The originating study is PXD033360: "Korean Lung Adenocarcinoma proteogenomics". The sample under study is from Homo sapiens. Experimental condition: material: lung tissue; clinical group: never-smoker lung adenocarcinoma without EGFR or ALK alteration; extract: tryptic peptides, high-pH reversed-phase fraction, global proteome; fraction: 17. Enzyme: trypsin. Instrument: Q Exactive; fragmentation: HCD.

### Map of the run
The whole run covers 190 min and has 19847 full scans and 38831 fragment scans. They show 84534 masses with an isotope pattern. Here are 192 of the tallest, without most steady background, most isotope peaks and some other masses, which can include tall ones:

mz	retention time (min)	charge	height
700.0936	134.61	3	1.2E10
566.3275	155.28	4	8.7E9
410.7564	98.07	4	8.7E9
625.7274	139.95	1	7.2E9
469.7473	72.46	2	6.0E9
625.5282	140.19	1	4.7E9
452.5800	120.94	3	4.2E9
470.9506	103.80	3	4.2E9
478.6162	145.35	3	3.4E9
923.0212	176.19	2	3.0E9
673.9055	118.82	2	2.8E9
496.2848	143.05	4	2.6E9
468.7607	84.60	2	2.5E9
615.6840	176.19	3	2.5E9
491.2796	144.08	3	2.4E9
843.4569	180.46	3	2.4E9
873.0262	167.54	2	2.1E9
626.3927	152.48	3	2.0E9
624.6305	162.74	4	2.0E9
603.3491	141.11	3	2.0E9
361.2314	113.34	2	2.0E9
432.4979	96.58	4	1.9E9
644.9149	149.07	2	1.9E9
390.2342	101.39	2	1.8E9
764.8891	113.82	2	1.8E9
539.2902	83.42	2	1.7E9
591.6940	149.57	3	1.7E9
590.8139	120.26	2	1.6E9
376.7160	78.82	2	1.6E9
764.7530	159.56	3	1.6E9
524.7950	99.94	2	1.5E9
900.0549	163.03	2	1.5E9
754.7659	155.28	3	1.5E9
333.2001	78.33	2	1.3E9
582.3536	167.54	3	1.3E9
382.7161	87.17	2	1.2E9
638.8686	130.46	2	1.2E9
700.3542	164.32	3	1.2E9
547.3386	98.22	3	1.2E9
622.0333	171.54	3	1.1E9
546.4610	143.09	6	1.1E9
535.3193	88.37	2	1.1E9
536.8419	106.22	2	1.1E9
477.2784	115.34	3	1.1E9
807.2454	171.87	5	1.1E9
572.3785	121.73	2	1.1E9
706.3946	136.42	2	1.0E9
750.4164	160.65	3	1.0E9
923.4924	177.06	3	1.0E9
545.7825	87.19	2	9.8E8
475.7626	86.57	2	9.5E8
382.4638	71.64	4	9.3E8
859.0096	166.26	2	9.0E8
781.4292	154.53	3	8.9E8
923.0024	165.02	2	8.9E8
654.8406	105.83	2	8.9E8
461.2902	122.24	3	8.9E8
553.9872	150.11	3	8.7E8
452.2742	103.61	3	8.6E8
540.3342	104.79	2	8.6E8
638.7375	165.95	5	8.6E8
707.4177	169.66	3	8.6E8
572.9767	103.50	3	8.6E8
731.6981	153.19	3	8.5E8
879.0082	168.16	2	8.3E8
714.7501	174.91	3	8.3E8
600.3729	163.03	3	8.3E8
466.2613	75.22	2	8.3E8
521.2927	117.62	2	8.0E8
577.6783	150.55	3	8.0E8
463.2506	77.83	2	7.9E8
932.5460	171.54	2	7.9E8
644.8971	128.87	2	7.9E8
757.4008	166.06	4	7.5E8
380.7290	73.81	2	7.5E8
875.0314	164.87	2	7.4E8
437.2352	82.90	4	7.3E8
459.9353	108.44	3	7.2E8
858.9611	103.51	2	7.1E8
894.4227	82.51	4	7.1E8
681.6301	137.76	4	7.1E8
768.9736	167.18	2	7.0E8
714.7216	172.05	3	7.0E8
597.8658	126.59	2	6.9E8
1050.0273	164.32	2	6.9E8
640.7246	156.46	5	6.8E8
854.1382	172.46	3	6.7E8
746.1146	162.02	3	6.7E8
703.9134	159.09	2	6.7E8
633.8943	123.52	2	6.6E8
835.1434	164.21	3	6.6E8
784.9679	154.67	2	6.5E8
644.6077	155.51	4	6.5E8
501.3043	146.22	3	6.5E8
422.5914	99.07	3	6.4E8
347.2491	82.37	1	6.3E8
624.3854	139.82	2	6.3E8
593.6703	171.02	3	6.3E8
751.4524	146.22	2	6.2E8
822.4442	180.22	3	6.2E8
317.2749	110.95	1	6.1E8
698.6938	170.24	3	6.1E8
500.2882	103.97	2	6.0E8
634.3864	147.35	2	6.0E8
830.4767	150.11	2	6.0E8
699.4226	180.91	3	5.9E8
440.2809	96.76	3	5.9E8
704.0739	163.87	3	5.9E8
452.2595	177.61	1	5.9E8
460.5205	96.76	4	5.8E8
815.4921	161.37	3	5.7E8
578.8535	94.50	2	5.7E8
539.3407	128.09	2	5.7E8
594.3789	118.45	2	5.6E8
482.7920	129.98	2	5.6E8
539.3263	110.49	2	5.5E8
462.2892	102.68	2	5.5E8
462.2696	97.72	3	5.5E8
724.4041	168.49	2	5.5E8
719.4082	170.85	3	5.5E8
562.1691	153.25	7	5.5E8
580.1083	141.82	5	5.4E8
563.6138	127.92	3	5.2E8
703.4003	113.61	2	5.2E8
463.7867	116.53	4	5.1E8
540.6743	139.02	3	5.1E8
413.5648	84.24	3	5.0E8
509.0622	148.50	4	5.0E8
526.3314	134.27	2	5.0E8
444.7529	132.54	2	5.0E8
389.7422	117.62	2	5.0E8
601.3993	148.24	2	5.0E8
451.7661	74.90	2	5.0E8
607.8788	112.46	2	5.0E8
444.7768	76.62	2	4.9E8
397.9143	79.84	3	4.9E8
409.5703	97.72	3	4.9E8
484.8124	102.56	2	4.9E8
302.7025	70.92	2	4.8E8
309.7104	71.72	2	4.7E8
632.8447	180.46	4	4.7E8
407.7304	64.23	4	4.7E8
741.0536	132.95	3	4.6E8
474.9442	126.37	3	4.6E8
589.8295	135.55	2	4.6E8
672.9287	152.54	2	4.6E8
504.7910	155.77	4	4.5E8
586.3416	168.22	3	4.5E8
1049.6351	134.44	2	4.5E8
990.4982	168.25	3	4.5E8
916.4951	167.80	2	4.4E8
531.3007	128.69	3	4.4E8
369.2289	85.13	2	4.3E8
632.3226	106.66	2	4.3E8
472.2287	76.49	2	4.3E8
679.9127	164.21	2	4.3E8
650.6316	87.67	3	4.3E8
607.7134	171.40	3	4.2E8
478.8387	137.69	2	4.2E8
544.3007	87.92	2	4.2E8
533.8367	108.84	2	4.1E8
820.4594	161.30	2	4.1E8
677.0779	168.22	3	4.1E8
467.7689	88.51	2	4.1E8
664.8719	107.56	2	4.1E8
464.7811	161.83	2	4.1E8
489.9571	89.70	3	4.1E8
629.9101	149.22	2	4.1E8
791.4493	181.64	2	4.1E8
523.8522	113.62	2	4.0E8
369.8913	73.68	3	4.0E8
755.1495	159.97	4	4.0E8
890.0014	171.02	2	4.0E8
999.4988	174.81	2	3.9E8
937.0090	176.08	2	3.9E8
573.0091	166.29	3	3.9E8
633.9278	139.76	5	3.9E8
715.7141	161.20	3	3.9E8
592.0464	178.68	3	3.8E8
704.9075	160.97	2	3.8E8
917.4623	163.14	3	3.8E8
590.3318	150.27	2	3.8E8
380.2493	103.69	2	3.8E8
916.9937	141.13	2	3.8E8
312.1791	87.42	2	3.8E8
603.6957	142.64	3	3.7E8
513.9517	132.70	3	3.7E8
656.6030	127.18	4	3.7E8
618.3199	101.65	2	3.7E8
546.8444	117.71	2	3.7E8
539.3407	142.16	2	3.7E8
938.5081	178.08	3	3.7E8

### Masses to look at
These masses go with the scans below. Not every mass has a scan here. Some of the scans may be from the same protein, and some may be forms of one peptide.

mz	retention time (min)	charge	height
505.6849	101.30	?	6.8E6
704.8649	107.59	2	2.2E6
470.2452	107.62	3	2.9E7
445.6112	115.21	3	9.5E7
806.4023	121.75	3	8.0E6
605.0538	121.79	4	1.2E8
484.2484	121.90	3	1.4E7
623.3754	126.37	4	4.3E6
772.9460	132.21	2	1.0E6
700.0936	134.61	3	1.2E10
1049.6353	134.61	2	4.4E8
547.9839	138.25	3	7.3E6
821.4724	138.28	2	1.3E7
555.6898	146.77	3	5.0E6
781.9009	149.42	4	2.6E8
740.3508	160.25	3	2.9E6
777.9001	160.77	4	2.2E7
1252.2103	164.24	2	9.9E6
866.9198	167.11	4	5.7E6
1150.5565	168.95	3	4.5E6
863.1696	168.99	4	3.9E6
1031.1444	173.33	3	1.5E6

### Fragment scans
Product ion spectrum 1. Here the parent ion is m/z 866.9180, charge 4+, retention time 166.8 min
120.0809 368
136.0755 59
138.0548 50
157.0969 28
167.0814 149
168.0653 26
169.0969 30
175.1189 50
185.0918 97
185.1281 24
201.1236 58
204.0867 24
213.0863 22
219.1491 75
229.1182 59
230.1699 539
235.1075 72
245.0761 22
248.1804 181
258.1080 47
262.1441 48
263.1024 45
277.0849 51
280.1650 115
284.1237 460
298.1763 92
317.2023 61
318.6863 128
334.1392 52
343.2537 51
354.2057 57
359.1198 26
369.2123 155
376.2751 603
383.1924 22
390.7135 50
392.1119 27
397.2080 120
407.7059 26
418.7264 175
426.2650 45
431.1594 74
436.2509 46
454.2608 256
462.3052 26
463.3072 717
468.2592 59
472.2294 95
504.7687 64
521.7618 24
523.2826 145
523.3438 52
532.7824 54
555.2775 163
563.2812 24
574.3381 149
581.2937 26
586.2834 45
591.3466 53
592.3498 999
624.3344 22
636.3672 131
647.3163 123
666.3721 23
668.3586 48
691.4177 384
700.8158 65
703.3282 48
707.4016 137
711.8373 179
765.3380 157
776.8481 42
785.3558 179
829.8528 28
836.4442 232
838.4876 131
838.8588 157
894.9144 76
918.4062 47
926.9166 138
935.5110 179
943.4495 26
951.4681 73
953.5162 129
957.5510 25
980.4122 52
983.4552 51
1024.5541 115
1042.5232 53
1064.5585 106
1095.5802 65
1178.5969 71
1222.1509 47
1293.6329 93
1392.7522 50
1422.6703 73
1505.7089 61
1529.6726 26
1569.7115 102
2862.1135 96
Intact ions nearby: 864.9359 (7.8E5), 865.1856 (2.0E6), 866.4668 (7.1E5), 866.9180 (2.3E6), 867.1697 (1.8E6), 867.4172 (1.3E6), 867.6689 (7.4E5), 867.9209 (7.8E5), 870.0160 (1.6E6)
Hits: not identified

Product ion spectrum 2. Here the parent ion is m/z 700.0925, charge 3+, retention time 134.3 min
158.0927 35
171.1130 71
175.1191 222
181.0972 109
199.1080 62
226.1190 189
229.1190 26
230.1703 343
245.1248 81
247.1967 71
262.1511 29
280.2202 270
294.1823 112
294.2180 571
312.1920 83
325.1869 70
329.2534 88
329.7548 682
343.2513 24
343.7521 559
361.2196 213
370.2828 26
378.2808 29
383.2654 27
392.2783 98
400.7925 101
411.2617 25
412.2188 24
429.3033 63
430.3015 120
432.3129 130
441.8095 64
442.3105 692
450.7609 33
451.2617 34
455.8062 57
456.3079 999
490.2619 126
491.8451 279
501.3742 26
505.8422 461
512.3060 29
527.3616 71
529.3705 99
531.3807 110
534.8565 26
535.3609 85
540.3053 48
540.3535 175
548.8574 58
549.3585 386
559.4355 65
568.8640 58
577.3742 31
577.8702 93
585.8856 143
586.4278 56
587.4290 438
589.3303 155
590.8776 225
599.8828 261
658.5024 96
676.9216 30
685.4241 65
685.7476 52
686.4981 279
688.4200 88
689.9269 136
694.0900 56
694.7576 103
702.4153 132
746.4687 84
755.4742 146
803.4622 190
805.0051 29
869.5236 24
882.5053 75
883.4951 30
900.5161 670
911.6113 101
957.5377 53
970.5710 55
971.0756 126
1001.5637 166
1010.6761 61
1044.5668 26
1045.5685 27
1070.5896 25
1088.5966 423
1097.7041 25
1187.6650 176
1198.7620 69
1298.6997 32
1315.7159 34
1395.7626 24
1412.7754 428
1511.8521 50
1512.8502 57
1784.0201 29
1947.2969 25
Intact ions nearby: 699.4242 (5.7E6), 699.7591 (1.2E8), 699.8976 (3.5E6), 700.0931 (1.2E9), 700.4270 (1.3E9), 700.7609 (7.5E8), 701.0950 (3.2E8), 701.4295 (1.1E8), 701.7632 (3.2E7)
Hits:
  [TMT6plex]-K[TMT6plex]VPQVSTPTLVEVSR, confident
Ion assignments: 158.0927 (y(1)-NH3), 171.1130 (TP-CO internal), 175.1191 (y(1)), 181.0972 (TP-H2O internal), 199.1080 (TP internal), 226.1190 (PQ internal), 229.1190 (VE internal), 230.1703 (cleaved tag), 245.1248 (y(2)-NH3), 262.1511 (y(2)), 294.1823 (PTL-H2O internal), 294.2180 (b(1)²⁺), 312.1920 (PTL internal), 325.1869 (VPQ internal), 343.7521 (b(2)²⁺), 361.2196 (y(3)), 392.2783 (b(3)²⁺), 411.2617 (PTLV internal), 412.2188 (PQVS internal), 450.7609 (y(8)²⁺), 451.2617 (y(8)²⁺ 13C), 456.3079 (b(4)²⁺), 490.2619 (y(4)), 505.8422 (b(5)²⁺), 540.3053 (PTLVE internal), 540.3535 (b(6)-H2O²⁺), 549.3585 (b(6)²⁺), 559.4355 (a(1)), 587.4290 (b(1)), 589.3303 (y(5)), 590.8776 (b(7)-H2O²⁺), 599.8828 (b(7)²⁺), 658.5024 (a(2)), 686.4981 (b(2)), 689.9269 (b(9)-H2O²⁺), 694.0900 (precursor-H2O³⁺), 702.4153 (y(6)), 746.4687 (b(10)-H2O²⁺), 755.4742 (b(10)²⁺), 803.4622 (y(7)), 805.0051 (b(11)²⁺), 869.5236 (b(12)²⁺), 882.5053 (y(8)-H2O), 883.4951 (y(8)-NH3), 900.5161 (y(8)), 911.6113 (b(4)), 1001.5637 (y(9)), 1010.6761 (b(5)), 1070.5896 (y(10)-H2O), 1088.5966 (y(10)), 1097.7041 (b(6)), 1187.6650 (y(11)), 1198.7620 (b(7)), 1298.6997 (y(12)-NH3), 1315.7159 (y(12)), 1412.7754 (y(13)), 1511.8521 (y(14)), 1512.8502 (y(14) 13C)

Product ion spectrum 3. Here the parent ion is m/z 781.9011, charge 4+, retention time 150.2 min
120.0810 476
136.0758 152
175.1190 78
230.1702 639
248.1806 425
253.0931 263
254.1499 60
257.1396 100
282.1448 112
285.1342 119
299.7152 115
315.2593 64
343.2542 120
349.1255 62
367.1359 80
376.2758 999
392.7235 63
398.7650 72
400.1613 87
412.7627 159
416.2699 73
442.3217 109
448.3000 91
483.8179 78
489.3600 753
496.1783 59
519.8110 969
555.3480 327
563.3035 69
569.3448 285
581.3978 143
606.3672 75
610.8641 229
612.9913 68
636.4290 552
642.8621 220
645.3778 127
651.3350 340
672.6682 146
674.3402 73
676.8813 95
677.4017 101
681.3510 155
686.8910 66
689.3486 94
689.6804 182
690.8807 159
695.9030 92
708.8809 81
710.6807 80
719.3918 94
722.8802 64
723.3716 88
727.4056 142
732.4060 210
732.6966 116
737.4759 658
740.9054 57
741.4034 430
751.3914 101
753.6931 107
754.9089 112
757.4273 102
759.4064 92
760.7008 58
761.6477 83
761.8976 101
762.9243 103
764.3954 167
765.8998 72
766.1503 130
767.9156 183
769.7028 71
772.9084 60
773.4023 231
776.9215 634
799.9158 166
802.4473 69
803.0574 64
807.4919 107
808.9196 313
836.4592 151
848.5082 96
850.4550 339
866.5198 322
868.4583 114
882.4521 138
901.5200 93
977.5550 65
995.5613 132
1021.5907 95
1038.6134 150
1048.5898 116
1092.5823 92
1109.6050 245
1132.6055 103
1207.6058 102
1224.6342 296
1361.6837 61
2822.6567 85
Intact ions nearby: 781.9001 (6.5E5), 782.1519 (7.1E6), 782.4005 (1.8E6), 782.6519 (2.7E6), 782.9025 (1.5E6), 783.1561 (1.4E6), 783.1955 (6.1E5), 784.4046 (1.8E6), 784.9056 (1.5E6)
Hits:
  [TMT6plex]-LVRPEVDVM[Oxidation]C[Carbamidomethyl]TAFHDNEETFLK[TMT6plex], confident
Ion assignments: 120.0810 (immonium F), 230.1702 (cleaved tag), 253.0931 (HD internal), 257.1396 (FH-CO internal), 285.1342 (FH internal), 299.7152 (b(3)²⁺), 315.2593 (a(1)), 343.2542 (b(1)), 367.1359 (HDN internal), 376.2758 (y(1)), 400.1613 (FHD internal), 412.7627 (b(5)²⁺), 442.3217 (b(2)), 489.3600 (y(2)), 496.1783 (HDNE internal), 519.8110 (b(7)²⁺), 569.3448 (b(8)²⁺), 581.3978 (b(3)-NH3), 636.4290 (y(3)), 642.8621 (b(9)²⁺), 672.6682 (b(15)³⁺), 681.3510 (y(9)²⁺), 710.6807 (b(16)³⁺), 722.8802 (b(10)²⁺), 737.4759 (y(4)), 753.6931 (b(17)³⁺), 764.3954 (b(11)-H2O²⁺), 765.8998 (precursor-CH4SO⁴⁺), 766.1503 (precursor-CH4SO⁴⁺ 13C), 773.4023 (b(11)²⁺), 799.9158 (b(12)-H2O²⁺), 807.4919 (b(5)-NH3), 808.9196 (b(12)²⁺), 848.5082 (y(5)-H2O), 866.5198 (y(5)), 882.4521 (b(13)²⁺), 977.5550 (y(6)-H2O), 995.5613 (y(6)), 1021.5907 (b(7)-NH3), 1038.6134 (b(7)), 1092.5823 (y(7)-NH3), 1109.6050 (y(7)), 1207.6058 (y(8)-NH3), 1224.6342 (y(8)), 1361.6837 (y(9))

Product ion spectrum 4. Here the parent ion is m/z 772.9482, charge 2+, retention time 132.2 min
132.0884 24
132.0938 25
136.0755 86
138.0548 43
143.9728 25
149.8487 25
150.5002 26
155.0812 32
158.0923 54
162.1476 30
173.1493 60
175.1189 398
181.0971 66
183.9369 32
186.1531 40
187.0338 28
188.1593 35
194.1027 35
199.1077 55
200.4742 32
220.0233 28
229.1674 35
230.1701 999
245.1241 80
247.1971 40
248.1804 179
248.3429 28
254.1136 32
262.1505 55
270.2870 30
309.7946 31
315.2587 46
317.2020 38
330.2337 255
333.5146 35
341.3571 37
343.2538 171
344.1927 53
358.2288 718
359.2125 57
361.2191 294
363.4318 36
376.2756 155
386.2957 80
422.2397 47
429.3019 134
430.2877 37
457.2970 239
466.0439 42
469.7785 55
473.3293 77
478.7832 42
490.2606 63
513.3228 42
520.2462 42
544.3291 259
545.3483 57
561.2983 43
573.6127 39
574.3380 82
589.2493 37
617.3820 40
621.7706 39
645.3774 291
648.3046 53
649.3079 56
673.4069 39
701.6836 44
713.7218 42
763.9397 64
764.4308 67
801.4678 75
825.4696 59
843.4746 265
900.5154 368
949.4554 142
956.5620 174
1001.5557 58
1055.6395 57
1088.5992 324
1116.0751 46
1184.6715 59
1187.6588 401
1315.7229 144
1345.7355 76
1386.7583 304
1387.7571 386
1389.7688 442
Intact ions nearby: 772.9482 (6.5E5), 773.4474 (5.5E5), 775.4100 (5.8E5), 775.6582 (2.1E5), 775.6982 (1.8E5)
Against scan 2, the neutral mass is about 553.37 Da lighter. The peaks in common include scan 2's y(1), y(2), y(3), y(4), y(8), y(9), y(10) and y(11). Shifted by that mass: scan 2's b(4) to 358.2288 (b(1) here), b(5) to 457.2970 (b(2) here), b(6) to 544.3291 (b(3) here), b(7) to 645.3774 (b(4) here).
Hits:
  [TMT6plex]-QVSTPTLVEVSR, confident
Ion assignments: 158.0923 (y(1)-NH3), 175.1189 (y(1)), 181.0971 (TP-H2O internal), 199.1077 (TP internal), 230.1701 (cleaved tag), 245.1241 (y(2)-NH3), 262.1505 (y(2)), 330.2337 (a(1)), 344.1927 (y(3)-NH3), 358.2288 (b(1)), 361.2191 (y(3)), 429.3019 (a(2)), 457.2970 (b(2)), 490.2606 (y(4)), 544.3291 (b(3)), 617.3820 (a(4)), 645.3774 (b(4)), 763.9397 (precursor-H2O²⁺), 764.4308 (precursor-NH3²⁺), 825.4696 (b(6)-H2O), 843.4746 (b(6)), 900.5154 (y(8)), 956.5620 (b(7)), 1001.5557 (y(9)), 1088.5992 (y(10)), 1184.6715 (b(9)), 1187.6588 (y(11))

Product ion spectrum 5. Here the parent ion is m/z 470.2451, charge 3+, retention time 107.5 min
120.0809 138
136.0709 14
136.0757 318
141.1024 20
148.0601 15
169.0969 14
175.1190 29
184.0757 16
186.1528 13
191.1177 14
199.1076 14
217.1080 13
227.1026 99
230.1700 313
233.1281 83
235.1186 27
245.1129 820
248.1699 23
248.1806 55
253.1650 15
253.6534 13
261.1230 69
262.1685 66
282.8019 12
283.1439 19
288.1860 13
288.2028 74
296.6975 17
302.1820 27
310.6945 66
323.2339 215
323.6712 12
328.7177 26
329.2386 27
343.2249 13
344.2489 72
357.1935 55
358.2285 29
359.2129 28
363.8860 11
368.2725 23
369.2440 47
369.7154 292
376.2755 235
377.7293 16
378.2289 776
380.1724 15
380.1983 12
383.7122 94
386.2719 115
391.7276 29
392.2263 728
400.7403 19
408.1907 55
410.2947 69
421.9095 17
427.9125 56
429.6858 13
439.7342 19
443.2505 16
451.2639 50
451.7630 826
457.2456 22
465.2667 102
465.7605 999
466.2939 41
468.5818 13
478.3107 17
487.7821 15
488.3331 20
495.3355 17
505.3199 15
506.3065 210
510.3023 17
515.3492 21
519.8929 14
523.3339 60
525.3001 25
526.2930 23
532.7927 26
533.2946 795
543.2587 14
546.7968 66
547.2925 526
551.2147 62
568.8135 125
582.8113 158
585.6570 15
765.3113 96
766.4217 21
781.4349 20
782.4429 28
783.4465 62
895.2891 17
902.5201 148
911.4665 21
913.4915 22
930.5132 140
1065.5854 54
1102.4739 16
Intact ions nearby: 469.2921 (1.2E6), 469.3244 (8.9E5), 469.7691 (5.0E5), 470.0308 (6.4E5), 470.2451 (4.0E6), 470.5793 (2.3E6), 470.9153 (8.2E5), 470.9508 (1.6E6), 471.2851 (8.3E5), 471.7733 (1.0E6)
Hits:
  [TMT6plex]-RHPYFYAPE, confident
Ion assignments: 120.0809 (immonium F), 136.0757 (immonium Y), 141.1024 (AP-CO internal), 148.0601 (y(1)), 169.0969 (AP internal), 227.1026 (y(2)-H2O), 230.1700 (cleaved tag), 233.1281 (PY-CO internal), 235.1186 (HP internal), 245.1129 (y(2)), 253.1650 (b(2)-H2O²⁺), 253.6534 (b(2)-NH3²⁺), 261.1230 (PY internal), 262.1685 (b(2)²⁺), 302.1820 (b(3)-NH3²⁺), 310.6945 (b(3)²⁺), 383.7122 (b(4)-NH3²⁺), 386.2719 (b(1)), 392.2263 (b(4)²⁺), 408.1907 (PYF internal), 457.2456 (b(5)-NH3²⁺), 465.7605 (b(5)²⁺), 495.3355 (a(2)), 505.3199 (b(2)-H2O), 506.3065 (b(2)-NH3), 523.3339 (b(2)), 547.2925 (b(6)²⁺), 582.8113 (b(7)²⁺), 766.4217 (b(4)-NH3), 783.4465 (b(4)), 902.5201 (a(5)), 913.4915 (b(5)-NH3), 930.5132 (b(5))

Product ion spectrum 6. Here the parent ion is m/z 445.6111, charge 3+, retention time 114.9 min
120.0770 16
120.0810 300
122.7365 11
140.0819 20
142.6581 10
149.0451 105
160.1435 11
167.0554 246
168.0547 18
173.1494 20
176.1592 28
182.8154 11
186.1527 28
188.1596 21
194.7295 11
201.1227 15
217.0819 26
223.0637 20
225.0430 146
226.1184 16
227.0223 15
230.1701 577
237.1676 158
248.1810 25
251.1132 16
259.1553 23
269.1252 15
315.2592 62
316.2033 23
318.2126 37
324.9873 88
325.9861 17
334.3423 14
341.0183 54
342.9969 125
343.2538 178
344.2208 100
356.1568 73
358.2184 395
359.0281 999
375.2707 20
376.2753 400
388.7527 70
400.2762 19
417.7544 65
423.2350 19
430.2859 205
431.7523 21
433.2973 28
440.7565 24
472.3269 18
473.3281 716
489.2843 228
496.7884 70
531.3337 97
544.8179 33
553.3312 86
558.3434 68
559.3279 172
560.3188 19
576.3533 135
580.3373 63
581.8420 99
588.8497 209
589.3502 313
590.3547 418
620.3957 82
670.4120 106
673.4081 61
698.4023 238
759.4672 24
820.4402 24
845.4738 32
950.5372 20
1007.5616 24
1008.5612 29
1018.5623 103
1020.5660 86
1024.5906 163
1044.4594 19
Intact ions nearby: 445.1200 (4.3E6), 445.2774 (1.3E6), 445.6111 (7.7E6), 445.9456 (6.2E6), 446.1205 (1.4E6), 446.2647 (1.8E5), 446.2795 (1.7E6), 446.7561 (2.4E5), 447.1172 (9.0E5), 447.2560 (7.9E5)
Hits:
  [TMT6plex]-LSQ[Deamidated]RFPK[TMT6plex], confident
Ion assignments: 120.0810 (immonium F), 230.1701 (cleaved tag), 237.1676 (y(2)²⁺), 315.2592 (a(1)), 343.2538 (b(1)), 358.2184 (b(4)²⁺), 376.2753 (y(1)), 388.7527 (y(4)²⁺), 423.2350 (b(5)-NH3²⁺), 430.2859 (b(2)), 431.7523 (b(5)²⁺), 473.3281 (y(2)), 496.7884 (y(6)²⁺), 531.3337 (a(3)), 559.3279 (b(3)), 620.3957 (y(3)), 698.4023 (b(4)-NH3), 759.4672 (y(4)-NH3), 845.4738 (b(5)-NH3)

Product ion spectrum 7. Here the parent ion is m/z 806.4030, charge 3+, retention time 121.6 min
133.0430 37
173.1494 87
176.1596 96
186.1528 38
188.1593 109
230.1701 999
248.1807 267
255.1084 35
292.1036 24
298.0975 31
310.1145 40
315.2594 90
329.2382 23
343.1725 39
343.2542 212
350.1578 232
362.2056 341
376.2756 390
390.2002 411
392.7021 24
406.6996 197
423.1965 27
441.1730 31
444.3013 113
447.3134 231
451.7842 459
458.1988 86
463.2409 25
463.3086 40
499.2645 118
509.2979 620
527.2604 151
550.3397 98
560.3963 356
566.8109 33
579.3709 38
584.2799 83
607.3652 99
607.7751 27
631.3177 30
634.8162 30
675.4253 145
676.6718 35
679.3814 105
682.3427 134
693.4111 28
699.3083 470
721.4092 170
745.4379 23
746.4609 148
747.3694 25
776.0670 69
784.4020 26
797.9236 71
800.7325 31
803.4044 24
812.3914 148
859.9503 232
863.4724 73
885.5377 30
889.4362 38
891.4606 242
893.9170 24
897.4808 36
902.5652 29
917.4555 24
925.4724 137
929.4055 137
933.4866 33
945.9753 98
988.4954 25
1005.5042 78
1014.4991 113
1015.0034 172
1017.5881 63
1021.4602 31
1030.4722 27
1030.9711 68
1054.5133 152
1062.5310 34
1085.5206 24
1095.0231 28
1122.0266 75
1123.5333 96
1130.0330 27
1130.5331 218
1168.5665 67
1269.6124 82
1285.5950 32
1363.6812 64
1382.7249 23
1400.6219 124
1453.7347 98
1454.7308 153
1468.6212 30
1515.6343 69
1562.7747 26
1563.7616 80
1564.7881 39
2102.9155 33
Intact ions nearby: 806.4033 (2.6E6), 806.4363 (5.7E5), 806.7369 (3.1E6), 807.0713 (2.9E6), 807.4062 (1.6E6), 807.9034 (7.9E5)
Hits:
  [TMT6plex]-C[Carbamidomethyl]HGDLLEC[Carbamidomethyl]ADDRADLAK[TMT6plex], confident
Ion assignments: 133.0430 (immonium C(cam)), 230.1701 (cleaved tag), 310.1145 (HGD internal), 343.1725 (DRA internal), 350.1578 (b(4)²⁺), 362.2056 (a(1)), 376.2756 (y(1)), 390.2002 (b(1)), 406.6996 (b(5)²⁺), 423.1965 (HGDL internal), 447.3134 (y(2)), 451.7842 (y(6)²⁺), 458.1988 (ADDR internal), 463.2409 (b(6)²⁺), 499.2645 (a(2)), 509.2979 (y(7)²⁺), 527.2604 (b(2)), 560.3963 (y(3)), 566.8109 (y(8)²⁺), 584.2799 (b(3)), 607.7751 (b(8)²⁺), 675.4253 (y(4)), 676.6718 (y(16)³⁺), 682.3427 (y(10)²⁺), 699.3083 (b(4)), 746.4609 (y(5)), 784.4020 (a(5)), 800.7325 (precursor-NH3³⁺), 803.4044 (y(12)²⁺), 812.3914 (b(5)), 859.9503 (y(13)²⁺), 885.5377 (y(6)-NH3), 897.4808 (a(6)), 902.5652 (y(6)), 917.4555 (y(14)²⁺), 925.4724 (b(6)), 929.4055 (b(14)²⁺), 945.9753 (y(15)²⁺), 1005.5042 (y(16)-H2O²⁺), 1014.4991 (y(16)²⁺), 1015.0034 (y(16)²⁺ 13C), 1017.5881 (y(7)), 1021.4602 (b(16)²⁺), 1054.5133 (b(7)), 1285.5950 (b(9)), 1363.6812 (y(10)), 1400.6219 (b(10)), 1515.6343 (b(11))

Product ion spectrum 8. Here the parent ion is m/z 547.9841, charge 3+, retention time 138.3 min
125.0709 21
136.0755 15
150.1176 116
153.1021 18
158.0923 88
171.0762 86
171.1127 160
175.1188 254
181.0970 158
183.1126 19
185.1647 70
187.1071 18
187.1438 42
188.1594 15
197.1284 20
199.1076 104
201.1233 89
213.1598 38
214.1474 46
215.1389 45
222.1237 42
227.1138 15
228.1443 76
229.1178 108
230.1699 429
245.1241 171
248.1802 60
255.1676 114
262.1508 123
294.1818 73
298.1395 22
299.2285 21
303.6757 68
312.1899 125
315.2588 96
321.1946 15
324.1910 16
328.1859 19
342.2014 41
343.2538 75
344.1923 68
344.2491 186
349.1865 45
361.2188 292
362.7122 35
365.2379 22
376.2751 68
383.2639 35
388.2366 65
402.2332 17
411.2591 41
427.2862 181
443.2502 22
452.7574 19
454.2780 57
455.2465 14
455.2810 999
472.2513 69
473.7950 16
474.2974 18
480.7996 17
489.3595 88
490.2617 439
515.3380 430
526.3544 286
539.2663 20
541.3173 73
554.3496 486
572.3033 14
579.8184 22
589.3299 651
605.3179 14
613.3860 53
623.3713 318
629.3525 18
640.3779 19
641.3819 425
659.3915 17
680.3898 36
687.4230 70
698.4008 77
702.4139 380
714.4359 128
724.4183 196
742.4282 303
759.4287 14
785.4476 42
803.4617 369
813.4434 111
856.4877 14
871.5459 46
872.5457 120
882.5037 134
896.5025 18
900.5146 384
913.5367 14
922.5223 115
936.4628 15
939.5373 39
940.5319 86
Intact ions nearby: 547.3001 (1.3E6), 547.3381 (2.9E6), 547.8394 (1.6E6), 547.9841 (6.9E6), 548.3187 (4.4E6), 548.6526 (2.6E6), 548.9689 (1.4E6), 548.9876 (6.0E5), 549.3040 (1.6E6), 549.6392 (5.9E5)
Relative to scan 4, the neutral mass is about 97.05 Da heavier. Recurring here: that scan's y(1), y(2), y(3), y(4) and y(8). Moved by the same mass: scan 4's b(1) to 455.2810 (b(2) here), b(2) to 554.3496 (b(3) here), b(3) to 641.3819 (b(4) here), b(4) to 742.4282 (b(5) here), b(6) to 940.5319 (b(7) here).
Hits:
  [TMT6plex]-PQVSTPTLVEVSR, confident
Ion assignments: 158.0923 (y(1)-NH3), 171.1127 (TP-CO internal), 175.1188 (y(1)), 181.0970 (TP-H2O internal), 185.1647 (LV-CO internal), 187.1071 (VS internal), 187.1438 (TL-CO internal), 197.1284 (TL-H2O internal), 199.1076 (TP internal), 201.1233 (VE-CO internal), 213.1598 (LV internal), 215.1389 (TL internal), 229.1178 (VE internal), 230.1699 (cleaved tag), 245.1241 (y(2)-NH3), 262.1508 (y(2)), 294.1818 (PTL-H2O internal), 299.2285 (a(1)), 312.1899 (PTL internal), 324.1910 (LVE-H2O internal), 328.1859 (VEV internal), 342.2014 (LVE internal), 344.1923 (y(3)-NH3), 361.2188 (y(3)), 402.2332 (y(7)²⁺), 411.2591 (PTLV internal), 427.2862 (a(2)), 443.2502 (TLVE internal), 455.2810 (b(2)), 472.2513 (y(4)-H2O), 490.2617 (y(4)), 526.3544 (a(3)), 554.3496 (b(3)), 572.3033 (y(5)-NH3), 589.3299 (y(5)), 613.3860 (a(4)), 623.3713 (b(4)-H2O), 641.3819 (b(4)), 702.4139 (y(6)), 714.4359 (a(5)), 724.4183 (b(5)-H2O), 742.4282 (b(5)), 785.4476 (y(7)-H2O), 803.4617 (y(7)), 882.5037 (y(8)-H2O), 900.5146 (y(8)), 922.5223 (b(7)-H2O), 940.5319 (b(7))

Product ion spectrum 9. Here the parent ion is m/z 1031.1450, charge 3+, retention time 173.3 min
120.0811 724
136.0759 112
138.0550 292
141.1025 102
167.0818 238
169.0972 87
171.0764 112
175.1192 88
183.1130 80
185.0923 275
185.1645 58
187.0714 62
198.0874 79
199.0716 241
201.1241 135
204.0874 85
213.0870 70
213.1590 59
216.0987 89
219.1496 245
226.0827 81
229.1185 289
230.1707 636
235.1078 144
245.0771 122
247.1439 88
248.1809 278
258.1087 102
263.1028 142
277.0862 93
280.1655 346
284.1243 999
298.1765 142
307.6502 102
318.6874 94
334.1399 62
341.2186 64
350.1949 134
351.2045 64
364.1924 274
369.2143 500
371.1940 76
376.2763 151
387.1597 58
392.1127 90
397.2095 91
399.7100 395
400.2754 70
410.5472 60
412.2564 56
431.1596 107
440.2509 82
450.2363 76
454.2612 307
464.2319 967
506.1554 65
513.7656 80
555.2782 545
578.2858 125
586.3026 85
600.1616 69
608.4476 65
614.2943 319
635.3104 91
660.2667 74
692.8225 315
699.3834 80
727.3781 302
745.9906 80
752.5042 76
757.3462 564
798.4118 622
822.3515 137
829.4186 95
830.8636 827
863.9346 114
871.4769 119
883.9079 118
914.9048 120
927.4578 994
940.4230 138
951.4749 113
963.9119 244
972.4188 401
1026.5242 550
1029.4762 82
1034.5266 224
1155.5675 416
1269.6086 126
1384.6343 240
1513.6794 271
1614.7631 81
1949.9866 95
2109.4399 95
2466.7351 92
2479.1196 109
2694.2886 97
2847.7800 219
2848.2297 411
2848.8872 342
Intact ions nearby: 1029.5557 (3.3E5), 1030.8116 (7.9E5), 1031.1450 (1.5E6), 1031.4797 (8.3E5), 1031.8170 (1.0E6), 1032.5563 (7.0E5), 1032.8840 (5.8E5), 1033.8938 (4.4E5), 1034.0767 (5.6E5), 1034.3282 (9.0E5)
Hits:
  [TMT6plex]-SHC[Carbamidomethyl]IAEVENDEM[Oxidation]PADLPSLAADFVES, confident
Ion assignments: 120.0811 (immonium F), 141.1025 (PA-CO internal), 167.0818 (PS-H2O internal), 169.0972 (PA internal), 183.1130 (SL-H2O internal), 185.0923 (PS internal), 187.0714 (AD internal), 201.1241 (SL internal), 219.1496 (FV-CO internal), 229.1185 (EV internal), 230.1707 (cleaved tag), 235.1078 (DF-CO internal), 245.0771 (DE internal), 247.1439 (FV internal), 258.1087 (AAD internal), 263.1028 (DF internal), 277.0862 (EM[Oxidation] internal), 280.1655 (LPS-H2O internal), 284.1243 (PAD internal), 298.1765 (LPS internal), 307.6502 (b(3)²⁺), 334.1399 (ADF internal), 364.1924 (b(4)²⁺), 369.2143 (PSLA internal), 371.1940 (LAAD internal), 392.1127 (DEM[Oxidation] internal), 397.2095 (PADL internal), 399.7100 (b(5)²⁺), 431.1596 (M[Oxidation]PAD internal), 440.2509 (PSLAA internal), 454.2612 (b(2)), 464.2319 (b(6)²⁺), 506.1554 (NDEM[Oxidation] internal), 513.7656 (b(7)²⁺), 555.2782 (PSLAAD internal), 578.2858 (b(8)²⁺), 586.3026 (a(3)), 614.2943 (b(3)), 635.3104 (b(9)²⁺), 692.8225 (b(10)²⁺), 699.3834 (a(4)), 727.3781 (b(4)), 757.3462 (b(11)²⁺), 798.4118 (b(5)), 822.3515 (b(12)-NH3²⁺), 830.8636 (b(12)²⁺), 914.9048 (b(14)²⁺), 927.4578 (b(6)), 963.9119 (b(15)-NH3²⁺), 972.4188 (b(15)²⁺), 1026.5242 (b(7)), 1155.5675 (b(8)), 1269.6086 (b(9)), 1384.6343 (b(10)), 1513.6794 (b(11)), 2479.1196 (b(21)-NH3)

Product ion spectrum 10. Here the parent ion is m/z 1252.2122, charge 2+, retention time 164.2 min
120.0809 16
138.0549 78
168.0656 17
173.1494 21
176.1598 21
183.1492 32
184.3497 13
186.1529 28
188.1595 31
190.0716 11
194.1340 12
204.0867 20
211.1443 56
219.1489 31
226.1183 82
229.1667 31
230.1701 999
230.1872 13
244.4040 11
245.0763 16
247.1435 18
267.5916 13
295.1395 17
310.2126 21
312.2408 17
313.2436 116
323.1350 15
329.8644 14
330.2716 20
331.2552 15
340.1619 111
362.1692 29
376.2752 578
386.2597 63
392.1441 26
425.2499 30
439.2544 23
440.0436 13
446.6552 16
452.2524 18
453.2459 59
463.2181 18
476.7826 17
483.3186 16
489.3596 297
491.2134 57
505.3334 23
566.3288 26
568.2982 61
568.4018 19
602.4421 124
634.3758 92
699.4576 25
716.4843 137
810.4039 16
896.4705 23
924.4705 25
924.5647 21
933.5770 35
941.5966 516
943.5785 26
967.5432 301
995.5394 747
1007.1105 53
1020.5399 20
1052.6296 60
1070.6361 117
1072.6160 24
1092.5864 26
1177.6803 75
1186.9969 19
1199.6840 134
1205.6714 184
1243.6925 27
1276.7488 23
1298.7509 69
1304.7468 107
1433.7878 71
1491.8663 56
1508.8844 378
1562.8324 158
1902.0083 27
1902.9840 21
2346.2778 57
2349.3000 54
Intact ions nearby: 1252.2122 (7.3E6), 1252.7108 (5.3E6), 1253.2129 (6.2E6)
Hits:
  VFDEFK[TMT6plex]PLVEEPQNLIK[TMT6plex], confident
Ion assignments: 120.0809 (immonium F), 183.1492 (PL-CO internal), 211.1443 (PL internal), 219.1489 (a(2)), 226.1183 (PQ internal), 230.1701 (cleaved tag), 245.0763 (DE internal), 247.1435 (b(2)), 310.2126 (PLV internal), 340.1619 (PQN internal), 362.1692 (b(3)), 376.2752 (y(1)), 392.1441 (FDE internal), 439.2544 (PLVE internal), 453.2459 (PQNL internal), 463.2181 (a(4)), 489.3596 (y(2)), 491.2134 (b(4)), 505.3334 (FK[TMT6plex] internal), 566.3288 (PQNLI internal), 568.2982 (PLVEE internal), 568.4018 (K[TMT6plex]PL internal), 602.4421 (y(3)), 634.3758 (EFK[TMT6plex] internal), 699.4576 (y(4)-NH3), 716.4843 (y(4)), 924.5647 (y(6)-NH3), 933.5770 (y(12)²⁺), 941.5966 (y(6)), 967.5432 (a(6)), 995.5394 (b(6)), 1007.1105 (y(13)²⁺), 1052.6296 (y(7)-H2O), 1070.6361 (y(7)), 1092.5864 (b(7)), 1177.6803 (a(8)), 1199.6840 (y(8)), 1205.6714 (b(8)), 1243.6925 (precursor-NH3²⁺), 1276.7488 (a(9)), 1298.7509 (y(9)), 1304.7468 (b(9)), 1433.7878 (b(10)), 1491.8663 (y(11)-NH3), 1508.8844 (y(11)), 1562.8324 (b(11))

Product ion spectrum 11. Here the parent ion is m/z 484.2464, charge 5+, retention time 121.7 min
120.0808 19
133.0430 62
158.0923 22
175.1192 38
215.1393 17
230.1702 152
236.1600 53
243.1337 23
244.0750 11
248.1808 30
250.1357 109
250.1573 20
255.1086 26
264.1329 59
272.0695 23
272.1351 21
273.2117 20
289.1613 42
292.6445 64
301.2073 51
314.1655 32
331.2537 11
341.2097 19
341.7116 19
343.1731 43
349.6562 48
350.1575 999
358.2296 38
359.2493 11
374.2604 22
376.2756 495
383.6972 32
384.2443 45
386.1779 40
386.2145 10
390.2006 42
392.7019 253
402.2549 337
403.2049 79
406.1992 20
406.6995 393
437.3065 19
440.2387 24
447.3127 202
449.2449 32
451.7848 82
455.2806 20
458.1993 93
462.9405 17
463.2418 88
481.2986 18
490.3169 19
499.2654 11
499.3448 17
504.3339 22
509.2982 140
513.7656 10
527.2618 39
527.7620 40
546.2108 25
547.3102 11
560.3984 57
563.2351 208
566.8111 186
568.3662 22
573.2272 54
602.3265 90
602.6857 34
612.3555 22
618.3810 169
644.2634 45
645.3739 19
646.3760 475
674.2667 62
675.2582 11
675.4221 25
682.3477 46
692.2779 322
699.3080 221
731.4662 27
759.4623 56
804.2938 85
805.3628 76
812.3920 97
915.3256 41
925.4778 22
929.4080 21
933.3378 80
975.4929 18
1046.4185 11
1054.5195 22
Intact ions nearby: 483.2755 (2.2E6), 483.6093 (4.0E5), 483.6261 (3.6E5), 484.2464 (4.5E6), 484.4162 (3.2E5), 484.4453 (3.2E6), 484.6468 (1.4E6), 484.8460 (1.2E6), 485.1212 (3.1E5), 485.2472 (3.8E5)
The same neutral mass as scan 7, at another charge and at about the same time. Recurring here: that scan's y(1), y(2), y(3), y(4), y(6)²⁺, y(7)²⁺, y(8)²⁺ and y(10)²⁺.
Hits:
  [TMT6plex]-C[Carbamidomethyl]HGDLLEC[Carbamidomethyl]ADDRADLAK[TMT6plex], confident
Ion assignments: 133.0430 (immonium C(cam)), 215.1393 (LE-CO internal), 230.1702 (cleaved tag), 243.1337 (LE internal), 264.1329 (b(2)²⁺), 272.1351 (DR internal), 292.6445 (b(3)²⁺), 343.1731 (DRA internal), 350.1575 (b(4)²⁺), 359.2493 (y(1)-NH3), 376.2756 (y(1)), 390.2006 (b(1)), 406.6995 (b(5)²⁺), 447.3127 (y(2)), 451.7848 (y(6)²⁺), 458.1993 (ADDR internal), 463.2418 (b(6)²⁺), 499.2654 (a(2)), 509.2982 (y(7)²⁺), 527.2618 (b(2)), 527.7620 (b(7)²⁺), 560.3984 (y(3)), 566.8111 (y(8)²⁺), 602.3265 (y(9)²⁺), 675.4221 (y(4)), 682.3477 (y(10)²⁺), 699.3080 (b(4)), 812.3920 (b(5)), 925.4778 (b(6)), 929.4080 (b(14)²⁺), 1054.5195 (b(7))

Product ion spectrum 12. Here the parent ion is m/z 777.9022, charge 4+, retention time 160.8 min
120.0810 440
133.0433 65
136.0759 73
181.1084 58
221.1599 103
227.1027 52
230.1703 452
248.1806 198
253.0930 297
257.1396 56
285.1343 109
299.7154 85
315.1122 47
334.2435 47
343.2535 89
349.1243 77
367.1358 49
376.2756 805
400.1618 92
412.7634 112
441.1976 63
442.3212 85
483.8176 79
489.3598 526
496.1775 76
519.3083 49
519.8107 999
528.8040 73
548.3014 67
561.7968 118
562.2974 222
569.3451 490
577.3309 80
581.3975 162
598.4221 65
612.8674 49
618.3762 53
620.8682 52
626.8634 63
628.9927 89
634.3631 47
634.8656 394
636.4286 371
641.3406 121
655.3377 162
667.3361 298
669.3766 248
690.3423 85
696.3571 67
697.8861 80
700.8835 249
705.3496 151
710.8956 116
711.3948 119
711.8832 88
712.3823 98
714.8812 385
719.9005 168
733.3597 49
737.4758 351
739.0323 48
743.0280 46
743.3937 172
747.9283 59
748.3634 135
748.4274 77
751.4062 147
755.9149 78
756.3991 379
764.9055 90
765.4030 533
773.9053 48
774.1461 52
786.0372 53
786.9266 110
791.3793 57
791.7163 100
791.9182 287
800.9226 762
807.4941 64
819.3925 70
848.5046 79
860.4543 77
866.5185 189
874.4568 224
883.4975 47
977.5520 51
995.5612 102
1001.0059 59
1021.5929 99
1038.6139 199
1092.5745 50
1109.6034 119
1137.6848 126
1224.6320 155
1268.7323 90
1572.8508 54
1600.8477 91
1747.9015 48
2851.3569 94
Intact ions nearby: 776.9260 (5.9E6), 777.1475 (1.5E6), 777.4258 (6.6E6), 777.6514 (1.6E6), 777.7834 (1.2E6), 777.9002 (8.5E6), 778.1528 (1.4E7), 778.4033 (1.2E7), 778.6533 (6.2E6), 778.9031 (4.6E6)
Compared with scan 3, this peptide measures about 16.00 Da lighter. Recurring here: that scan's y(1), y(2), y(3), y(4), y(5), y(6), y(7) and y(8). Shifted by that mass, divided by the ion's charge: that scan's b(9)²⁺ to 634.8656, b(10)²⁺ to 714.8812, b(11)²⁺ to 765.4030, b(12)²⁺ to 800.9226, b(13)²⁺ to 874.4568.
Hits:
  [TMT6plex]-LVRPEVDVMC[Carbamidomethyl]TAFHDNEETFLK[TMT6plex], confident
Ion assignments: 120.0810 (immonium F), 133.0433 (immonium C(cam)), 227.1027 (PE internal), 230.1703 (cleaved tag), 253.0930 (HD internal), 257.1396 (FH-CO internal), 285.1343 (FH internal), 299.7154 (b(3)²⁺), 343.2535 (b(1)), 367.1358 (HDN internal), 376.2756 (y(1)), 400.1618 (FHD internal), 412.7634 (b(5)²⁺), 441.1976 (PEVD internal), 442.3212 (b(2)), 489.3598 (y(2)), 496.1775 (HDNE internal), 519.8107 (b(7)²⁺), 569.3451 (b(8)²⁺), 581.3975 (b(3)-NH3), 598.4221 (b(3)), 628.9927 (b(14)³⁺), 634.8656 (b(9)²⁺), 636.4286 (y(3)), 667.3361 (b(15)³⁺), 705.3496 (b(16)³⁺), 714.8812 (b(10)²⁺), 737.4758 (y(4)), 748.3634 (b(17)³⁺), 756.3991 (b(11)-H2O²⁺), 765.4030 (b(11)²⁺), 791.3793 (b(18)³⁺), 791.7163 (b(18)³⁺ 13C), 791.9182 (b(12)-H2O²⁺), 800.9226 (b(12)²⁺), 807.4941 (b(5)-NH3), 848.5046 (y(5)-H2O), 866.5185 (y(5)), 874.4568 (b(13)²⁺), 977.5520 (y(6)-H2O), 995.5612 (y(6)), 1021.5929 (b(7)-NH3), 1038.6139 (b(7)), 1092.5745 (y(7)-NH3), 1109.6034 (y(7)), 1137.6848 (b(8)), 1224.6320 (y(8)), 1268.7323 (b(9)), 1572.8508 (a(12)), 1600.8477 (b(12)), 1747.9015 (b(13))

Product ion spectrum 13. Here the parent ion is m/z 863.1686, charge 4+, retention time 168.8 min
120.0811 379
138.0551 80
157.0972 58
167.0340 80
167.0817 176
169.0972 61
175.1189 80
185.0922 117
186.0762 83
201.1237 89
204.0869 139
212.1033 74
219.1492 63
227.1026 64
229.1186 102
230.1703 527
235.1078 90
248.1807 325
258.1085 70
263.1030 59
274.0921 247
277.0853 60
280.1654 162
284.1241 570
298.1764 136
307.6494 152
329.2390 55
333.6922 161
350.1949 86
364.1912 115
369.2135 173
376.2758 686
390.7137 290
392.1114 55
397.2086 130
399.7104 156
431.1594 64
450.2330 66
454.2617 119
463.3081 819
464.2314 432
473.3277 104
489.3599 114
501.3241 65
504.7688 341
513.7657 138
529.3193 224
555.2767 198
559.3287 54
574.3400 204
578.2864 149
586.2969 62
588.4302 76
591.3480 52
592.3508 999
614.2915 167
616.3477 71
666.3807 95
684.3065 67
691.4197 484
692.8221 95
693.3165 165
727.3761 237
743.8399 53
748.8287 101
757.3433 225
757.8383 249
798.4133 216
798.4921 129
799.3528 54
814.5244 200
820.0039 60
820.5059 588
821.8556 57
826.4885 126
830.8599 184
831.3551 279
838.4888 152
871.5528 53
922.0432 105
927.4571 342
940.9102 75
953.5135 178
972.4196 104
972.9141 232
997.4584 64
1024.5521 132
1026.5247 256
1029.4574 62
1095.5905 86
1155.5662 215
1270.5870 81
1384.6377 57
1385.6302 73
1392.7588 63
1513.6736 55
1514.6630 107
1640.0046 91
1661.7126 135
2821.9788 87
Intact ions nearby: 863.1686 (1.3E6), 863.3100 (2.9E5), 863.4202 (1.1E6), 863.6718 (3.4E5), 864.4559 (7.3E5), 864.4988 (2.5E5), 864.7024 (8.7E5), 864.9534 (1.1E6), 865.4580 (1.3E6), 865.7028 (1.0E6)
Compared with scan 9, the neutral mass is about 358.23 Da heavier. Recurring here: scan 9's b(5), b(5)²⁺, b(6), b(6)²⁺, b(7), b(7)²⁺, b(8) and b(8)²⁺.
Hits:
  [TMT6plex]-SHC[Carbamidomethyl]IAEVEN[Deamidated]DEM[Oxidation]PADLPSLAADFVESK[TMT6plex], fairly confident
Ion assignments: 120.0811 (immonium F), 157.0972 (PS-CO internal), 167.0817 (PS-H2O internal), 169.0972 (PA internal), 185.0922 (PS internal), 201.1237 (SL internal), 229.1186 (EV internal), 230.1703 (cleaved tag), 235.1078 (DF-CO internal), 258.1085 (AAD internal), 263.1030 (DF internal), 277.0853 (EM[Oxidation] internal), 280.1654 (LPS-H2O internal), 284.1241 (PAD internal), 298.1764 (LPS internal), 307.6494 (b(3)²⁺), 364.1912 (b(4)²⁺), 369.2135 (PSLA internal), 376.2758 (y(1)), 392.1114 (DEM[Oxidation] internal), 397.2086 (PADL internal), 399.7104 (b(5)²⁺), 431.1594 (M[Oxidation]PAD internal), 454.2617 (b(2)), 463.3081 (y(2)), 464.2314 (b(6)²⁺), 513.7657 (b(7)²⁺), 555.2767 (PSLAAD internal), 574.3400 (y(3)-H2O), 578.2864 (b(8)²⁺), 586.2969 (a(3)), 592.3508 (y(3)), 614.2915 (b(3)), 684.3065 (b(10)-H2O²⁺), 691.4197 (y(4)), 693.3165 (b(10)²⁺), 727.3761 (b(4)), 748.8287 (b(11)-H2O²⁺), 757.8383 (b(11)²⁺), 798.4133 (b(5)), 831.3551 (b(12)²⁺), 838.4888 (y(5)), 927.4571 (b(6)), 953.5135 (y(6)), 972.9141 (b(15)²⁺), 1024.5521 (y(7)), 1026.5247 (b(7)), 1029.4574 (b(16)²⁺), 1095.5905 (y(8)), 1155.5662 (b(8)), 1270.5870 (b(9)), 1385.6302 (b(10)), 1392.7588 (y(11)), 1514.6630 (b(11)), 1661.7126 (b(12))

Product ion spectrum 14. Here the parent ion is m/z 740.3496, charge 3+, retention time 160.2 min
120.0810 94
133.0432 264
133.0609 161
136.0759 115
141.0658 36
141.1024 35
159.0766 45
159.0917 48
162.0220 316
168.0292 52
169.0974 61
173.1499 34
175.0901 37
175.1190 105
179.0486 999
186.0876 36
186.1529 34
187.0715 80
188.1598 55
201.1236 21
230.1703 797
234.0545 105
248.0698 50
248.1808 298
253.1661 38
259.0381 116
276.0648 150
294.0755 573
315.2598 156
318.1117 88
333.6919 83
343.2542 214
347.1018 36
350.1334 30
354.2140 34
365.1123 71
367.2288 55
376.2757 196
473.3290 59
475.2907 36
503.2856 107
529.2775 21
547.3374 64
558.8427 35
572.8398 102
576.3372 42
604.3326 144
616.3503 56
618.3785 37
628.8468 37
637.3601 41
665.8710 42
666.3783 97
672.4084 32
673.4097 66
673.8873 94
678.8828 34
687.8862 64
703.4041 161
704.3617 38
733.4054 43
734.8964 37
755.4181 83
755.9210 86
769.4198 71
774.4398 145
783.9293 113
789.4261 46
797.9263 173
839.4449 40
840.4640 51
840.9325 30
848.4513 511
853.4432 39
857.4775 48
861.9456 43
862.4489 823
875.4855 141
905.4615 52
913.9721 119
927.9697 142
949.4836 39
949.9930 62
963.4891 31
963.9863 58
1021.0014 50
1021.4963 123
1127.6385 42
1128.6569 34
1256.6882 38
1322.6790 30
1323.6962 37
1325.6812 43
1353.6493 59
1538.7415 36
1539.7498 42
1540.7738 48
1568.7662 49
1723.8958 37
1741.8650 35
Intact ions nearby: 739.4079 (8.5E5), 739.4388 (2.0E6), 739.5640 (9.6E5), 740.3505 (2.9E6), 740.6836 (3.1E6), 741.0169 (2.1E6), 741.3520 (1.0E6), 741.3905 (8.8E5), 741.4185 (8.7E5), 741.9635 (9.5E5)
Hits:
  [TMT6plex]-LC[Carbamidomethyl]TVATLRETYGEMADC[Carbamidomethyl], confident
Ion assignments: 133.0432 (immonium C(cam)), 136.0759 (immonium Y), 159.0766 (GE-CO internal), 179.0486 (y(1)), 187.0715 (GE internal), 201.1236 (TV internal), 230.1703 (cleaved tag), 276.0648 (y(2)-H2O), 294.0755 (y(2)), 315.2598 (a(1)), 318.1117 (GEM internal), 343.2542 (b(1)), 347.1018 (y(3)-H2O), 350.1334 (YGE internal), 365.1123 (y(3)), 475.2907 (a(2)), 503.2856 (b(2)), 572.8398 (b(8)²⁺), 576.3372 (a(3)), 604.3326 (b(3)), 628.8468 (b(9)-NH3²⁺), 637.3601 (b(9)²⁺), 678.8828 (b(10)-H2O²⁺), 687.8862 (b(10)²⁺), 703.4041 (b(4)), 769.4198 (b(11)²⁺), 774.4398 (b(5)), 797.9263 (b(12)²⁺), 853.4432 (b(13)-H2O²⁺), 857.4775 (b(6)-H2O), 862.4489 (b(13)²⁺), 875.4855 (b(6)), 927.9697 (b(14)²⁺), 963.4891 (b(15)²⁺), 963.9863 (b(15)²⁺ 13C), 1021.0014 (b(16)²⁺), 1127.6385 (b(8)-NH3), 1256.6882 (b(9)-NH3), 1723.8958 (b(13))

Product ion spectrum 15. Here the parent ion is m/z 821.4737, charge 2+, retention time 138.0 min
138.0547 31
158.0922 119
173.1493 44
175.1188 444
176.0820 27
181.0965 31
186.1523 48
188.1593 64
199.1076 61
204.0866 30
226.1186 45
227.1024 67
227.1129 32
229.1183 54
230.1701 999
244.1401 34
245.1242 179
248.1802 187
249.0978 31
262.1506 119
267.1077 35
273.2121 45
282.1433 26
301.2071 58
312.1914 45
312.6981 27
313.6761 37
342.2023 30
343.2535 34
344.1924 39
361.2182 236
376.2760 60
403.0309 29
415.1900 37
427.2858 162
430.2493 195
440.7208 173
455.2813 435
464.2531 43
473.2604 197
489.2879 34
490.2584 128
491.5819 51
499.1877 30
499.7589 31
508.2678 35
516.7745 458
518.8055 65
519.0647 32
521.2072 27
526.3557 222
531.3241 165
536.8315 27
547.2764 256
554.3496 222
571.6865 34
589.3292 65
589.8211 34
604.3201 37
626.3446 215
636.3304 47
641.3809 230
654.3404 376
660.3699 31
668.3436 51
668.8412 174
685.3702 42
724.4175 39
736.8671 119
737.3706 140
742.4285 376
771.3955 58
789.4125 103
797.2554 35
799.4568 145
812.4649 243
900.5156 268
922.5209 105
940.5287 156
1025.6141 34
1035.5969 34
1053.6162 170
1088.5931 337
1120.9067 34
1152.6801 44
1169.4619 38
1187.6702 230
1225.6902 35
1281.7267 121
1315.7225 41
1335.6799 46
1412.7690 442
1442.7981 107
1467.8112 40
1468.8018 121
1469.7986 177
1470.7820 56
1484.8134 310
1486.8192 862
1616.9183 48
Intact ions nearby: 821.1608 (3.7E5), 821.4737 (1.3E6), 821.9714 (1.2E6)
Same neutral mass as scan 8, in a different charge state and at about the same time. The peaks in common include scan 8's b(5), b(7), y(1), y(2), y(3), y(4), y(5) and y(8).
Hits:
  [TMT6plex]-PQVSTPTLVEVSR, confident
Ion assignments: 158.0922 (y(1)-NH3), 175.1188 (y(1)), 230.1701 (cleaved tag), 244.1401 (y(2)-H2O), 245.1242 (y(2)-NH3), 262.1506 (y(2)), 312.1914 (PTL internal), 342.2023 (LVE internal), 344.1924 (y(3)-NH3), 361.2182 (y(3)), 427.2858 (a(2)), 455.2813 (b(2)), 490.2584 (y(4)), 526.3557 (a(3)), 554.3496 (b(3)), 589.3292 (y(5)), 641.3809 (b(4)), 724.4175 (b(5)-H2O), 742.4285 (b(5)), 812.4649 (precursor-H2O²⁺), 900.5156 (y(8)), 922.5209 (b(7)-H2O), 940.5287 (b(7)), 1025.6141 (a(8)), 1035.5969 (b(8)-H2O), 1053.6162 (b(8)), 1088.5931 (y(10)), 1152.6801 (b(9)), 1187.6702 (y(11)), 1281.7267 (b(10)), 1315.7225 (y(12)), 1467.8112 (b(12))

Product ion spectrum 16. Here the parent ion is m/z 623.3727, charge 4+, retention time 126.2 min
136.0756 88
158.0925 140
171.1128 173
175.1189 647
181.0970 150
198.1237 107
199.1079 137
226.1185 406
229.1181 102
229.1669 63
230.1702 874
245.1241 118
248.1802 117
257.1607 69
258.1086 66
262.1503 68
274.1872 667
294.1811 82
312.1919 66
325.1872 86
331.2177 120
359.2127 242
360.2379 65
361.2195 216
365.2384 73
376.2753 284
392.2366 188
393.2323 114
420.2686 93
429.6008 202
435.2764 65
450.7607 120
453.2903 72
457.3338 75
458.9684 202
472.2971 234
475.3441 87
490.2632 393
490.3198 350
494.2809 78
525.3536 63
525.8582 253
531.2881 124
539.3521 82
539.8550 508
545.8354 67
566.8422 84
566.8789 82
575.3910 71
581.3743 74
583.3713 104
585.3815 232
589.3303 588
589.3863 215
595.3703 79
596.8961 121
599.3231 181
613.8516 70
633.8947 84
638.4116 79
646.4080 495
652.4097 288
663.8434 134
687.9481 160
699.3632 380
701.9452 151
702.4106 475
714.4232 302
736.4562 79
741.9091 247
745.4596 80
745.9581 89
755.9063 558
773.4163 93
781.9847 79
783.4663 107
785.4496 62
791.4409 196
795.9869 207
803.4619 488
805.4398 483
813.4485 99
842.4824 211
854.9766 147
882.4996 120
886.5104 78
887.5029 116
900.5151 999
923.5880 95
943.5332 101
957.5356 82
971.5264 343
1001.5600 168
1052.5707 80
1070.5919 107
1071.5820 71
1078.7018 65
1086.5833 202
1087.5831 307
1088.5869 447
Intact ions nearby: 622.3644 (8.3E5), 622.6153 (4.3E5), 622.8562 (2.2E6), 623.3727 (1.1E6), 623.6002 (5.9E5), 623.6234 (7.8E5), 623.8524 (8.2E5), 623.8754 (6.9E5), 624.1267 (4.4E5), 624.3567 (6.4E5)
Relative to scan 2, the neutral mass is about 392.21 Da heavier. Recurring here: scan 2's y(4), y(5), y(6), y(7), y(8), y(8)²⁺, y(9) and y(10). Shifted by that mass, divided by the ion's charge: that scan's b(1)²⁺ to 490.3198 (b(4)²⁺ here), b(2) to 1078.7018 (b(5) here), b(2)²⁺ to 539.8550 (b(5)²⁺ here), b(4)²⁺ to 652.4097 (b(7)²⁺ here), b(5)²⁺ to 701.9452 (b(8)²⁺ here).
Hits:
  YTK[TMT6plex]K[TMT6plex]VPQVSTPTLVEVSR, confident
Ion assignments: 136.0756 (immonium Y), 158.0925 (y(1)-NH3), 175.1189 (y(1)), 230.1702 (cleaved tag), 245.1241 (y(2)-NH3), 262.1503 (y(2)), 294.1811 (PTL-H2O internal), 312.1919 (PTL internal), 325.1872 (VPQ internal), 360.2379 (b(5)³⁺), 361.2195 (y(3)), 393.2323 (y(7)-H2O²⁺), 435.2764 (b(7)³⁺), 450.7607 (y(8)²⁺), 490.2632 (y(4)), 490.3198 (b(4)²⁺), 539.8550 (b(5)²⁺), 589.3303 (y(5)), 652.4097 (b(7)²⁺), 701.9452 (b(8)²⁺), 702.4106 (y(6)), 736.4562 (b(9)-H2O²⁺), 745.4596 (b(9)²⁺), 745.9581 (b(9)²⁺ 13C), 785.4496 (y(7)-H2O), 795.9869 (b(10)²⁺), 803.4619 (y(7)), 882.4996 (y(8)-H2O), 900.5151 (y(8)), 1001.5600 (y(9)), 1070.5919 (y(10)-H2O), 1078.7018 (b(5)), 1088.5869 (y(10))

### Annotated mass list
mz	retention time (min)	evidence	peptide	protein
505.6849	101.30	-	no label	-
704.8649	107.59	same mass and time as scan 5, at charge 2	[TMT6plex]-RHPYFYAPE	ALB
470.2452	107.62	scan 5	[TMT6plex]-RHPYFYAPE	ALB
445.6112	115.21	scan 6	[TMT6plex]-LSQ[Deamidated]RFPK[TMT6plex]	ALB
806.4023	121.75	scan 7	[TMT6plex]-C[Carbamidomethyl]HGDLLEC[Carbamidomethyl]ADDRADLAK[TMT6plex]	ALB
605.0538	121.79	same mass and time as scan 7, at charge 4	[TMT6plex]-C[Carbamidomethyl]HGDLLEC[Carbamidomethyl]ADDRADLAK[TMT6plex]	ALB
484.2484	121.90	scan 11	[TMT6plex]-C[Carbamidomethyl]HGDLLEC[Carbamidomethyl]ADDRADLAK[TMT6plex]	ALB
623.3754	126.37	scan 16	YTK[TMT6plex]K[TMT6plex]VPQVSTPTLVEVSR	ALB
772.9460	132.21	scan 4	[TMT6plex]-QVSTPTLVEVSR	ALB
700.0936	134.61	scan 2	[TMT6plex]-K[TMT6plex]VPQVSTPTLVEVSR	ALB
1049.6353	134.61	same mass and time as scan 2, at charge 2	[TMT6plex]-K[TMT6plex]VPQVSTPTLVEVSR	ALB
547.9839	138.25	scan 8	[TMT6plex]-PQVSTPTLVEVSR	ALB
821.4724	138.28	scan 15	[TMT6plex]-PQVSTPTLVEVSR	ALB
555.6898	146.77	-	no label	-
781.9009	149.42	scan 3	[TMT6plex]-LVRPEVDVM[Oxidation]C[Carbamidomethyl]TAFHDNEETFLK[TMT6plex]	ALB
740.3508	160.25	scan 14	[TMT6plex]-LC[Carbamidomethyl]TVATLRETYGEMADC[Carbamidomethyl]	ALB
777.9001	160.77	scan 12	[TMT6plex]-LVRPEVDVMC[Carbamidomethyl]TAFHDNEETFLK[TMT6plex]	ALB
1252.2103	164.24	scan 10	VFDEFK[TMT6plex]PLVEEPQNLIK[TMT6plex]	ALB
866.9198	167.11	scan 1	no label	-
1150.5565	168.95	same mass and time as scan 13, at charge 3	[TMT6plex]-SHC[Carbamidomethyl]IAEVEN[Deamidated]DEM[Oxidation]PADLPSLAADFVESK[TMT6plex]	ALB
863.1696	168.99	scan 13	[TMT6plex]-SHC[Carbamidomethyl]IAEVEN[Deamidated]DEM[Oxidation]PADLPSLAADFVESK[TMT6plex]	ALB
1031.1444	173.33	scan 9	[TMT6plex]-SHC[Carbamidomethyl]IAEVENDEM[Oxidation]PADLPSLAADFVES	ALB

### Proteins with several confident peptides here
- Scans 2, 3, 4, 5, 6, 7, 8, 9, 10, 11, 12, 13, 14, 15 and 16: 12 peptides of Albumin (ALB, P02768). These scans cover residues 98-114, 139-160, 169-177, 243-249, 270-286, 311-337, 397-413 and 435-452 of its 609 residues.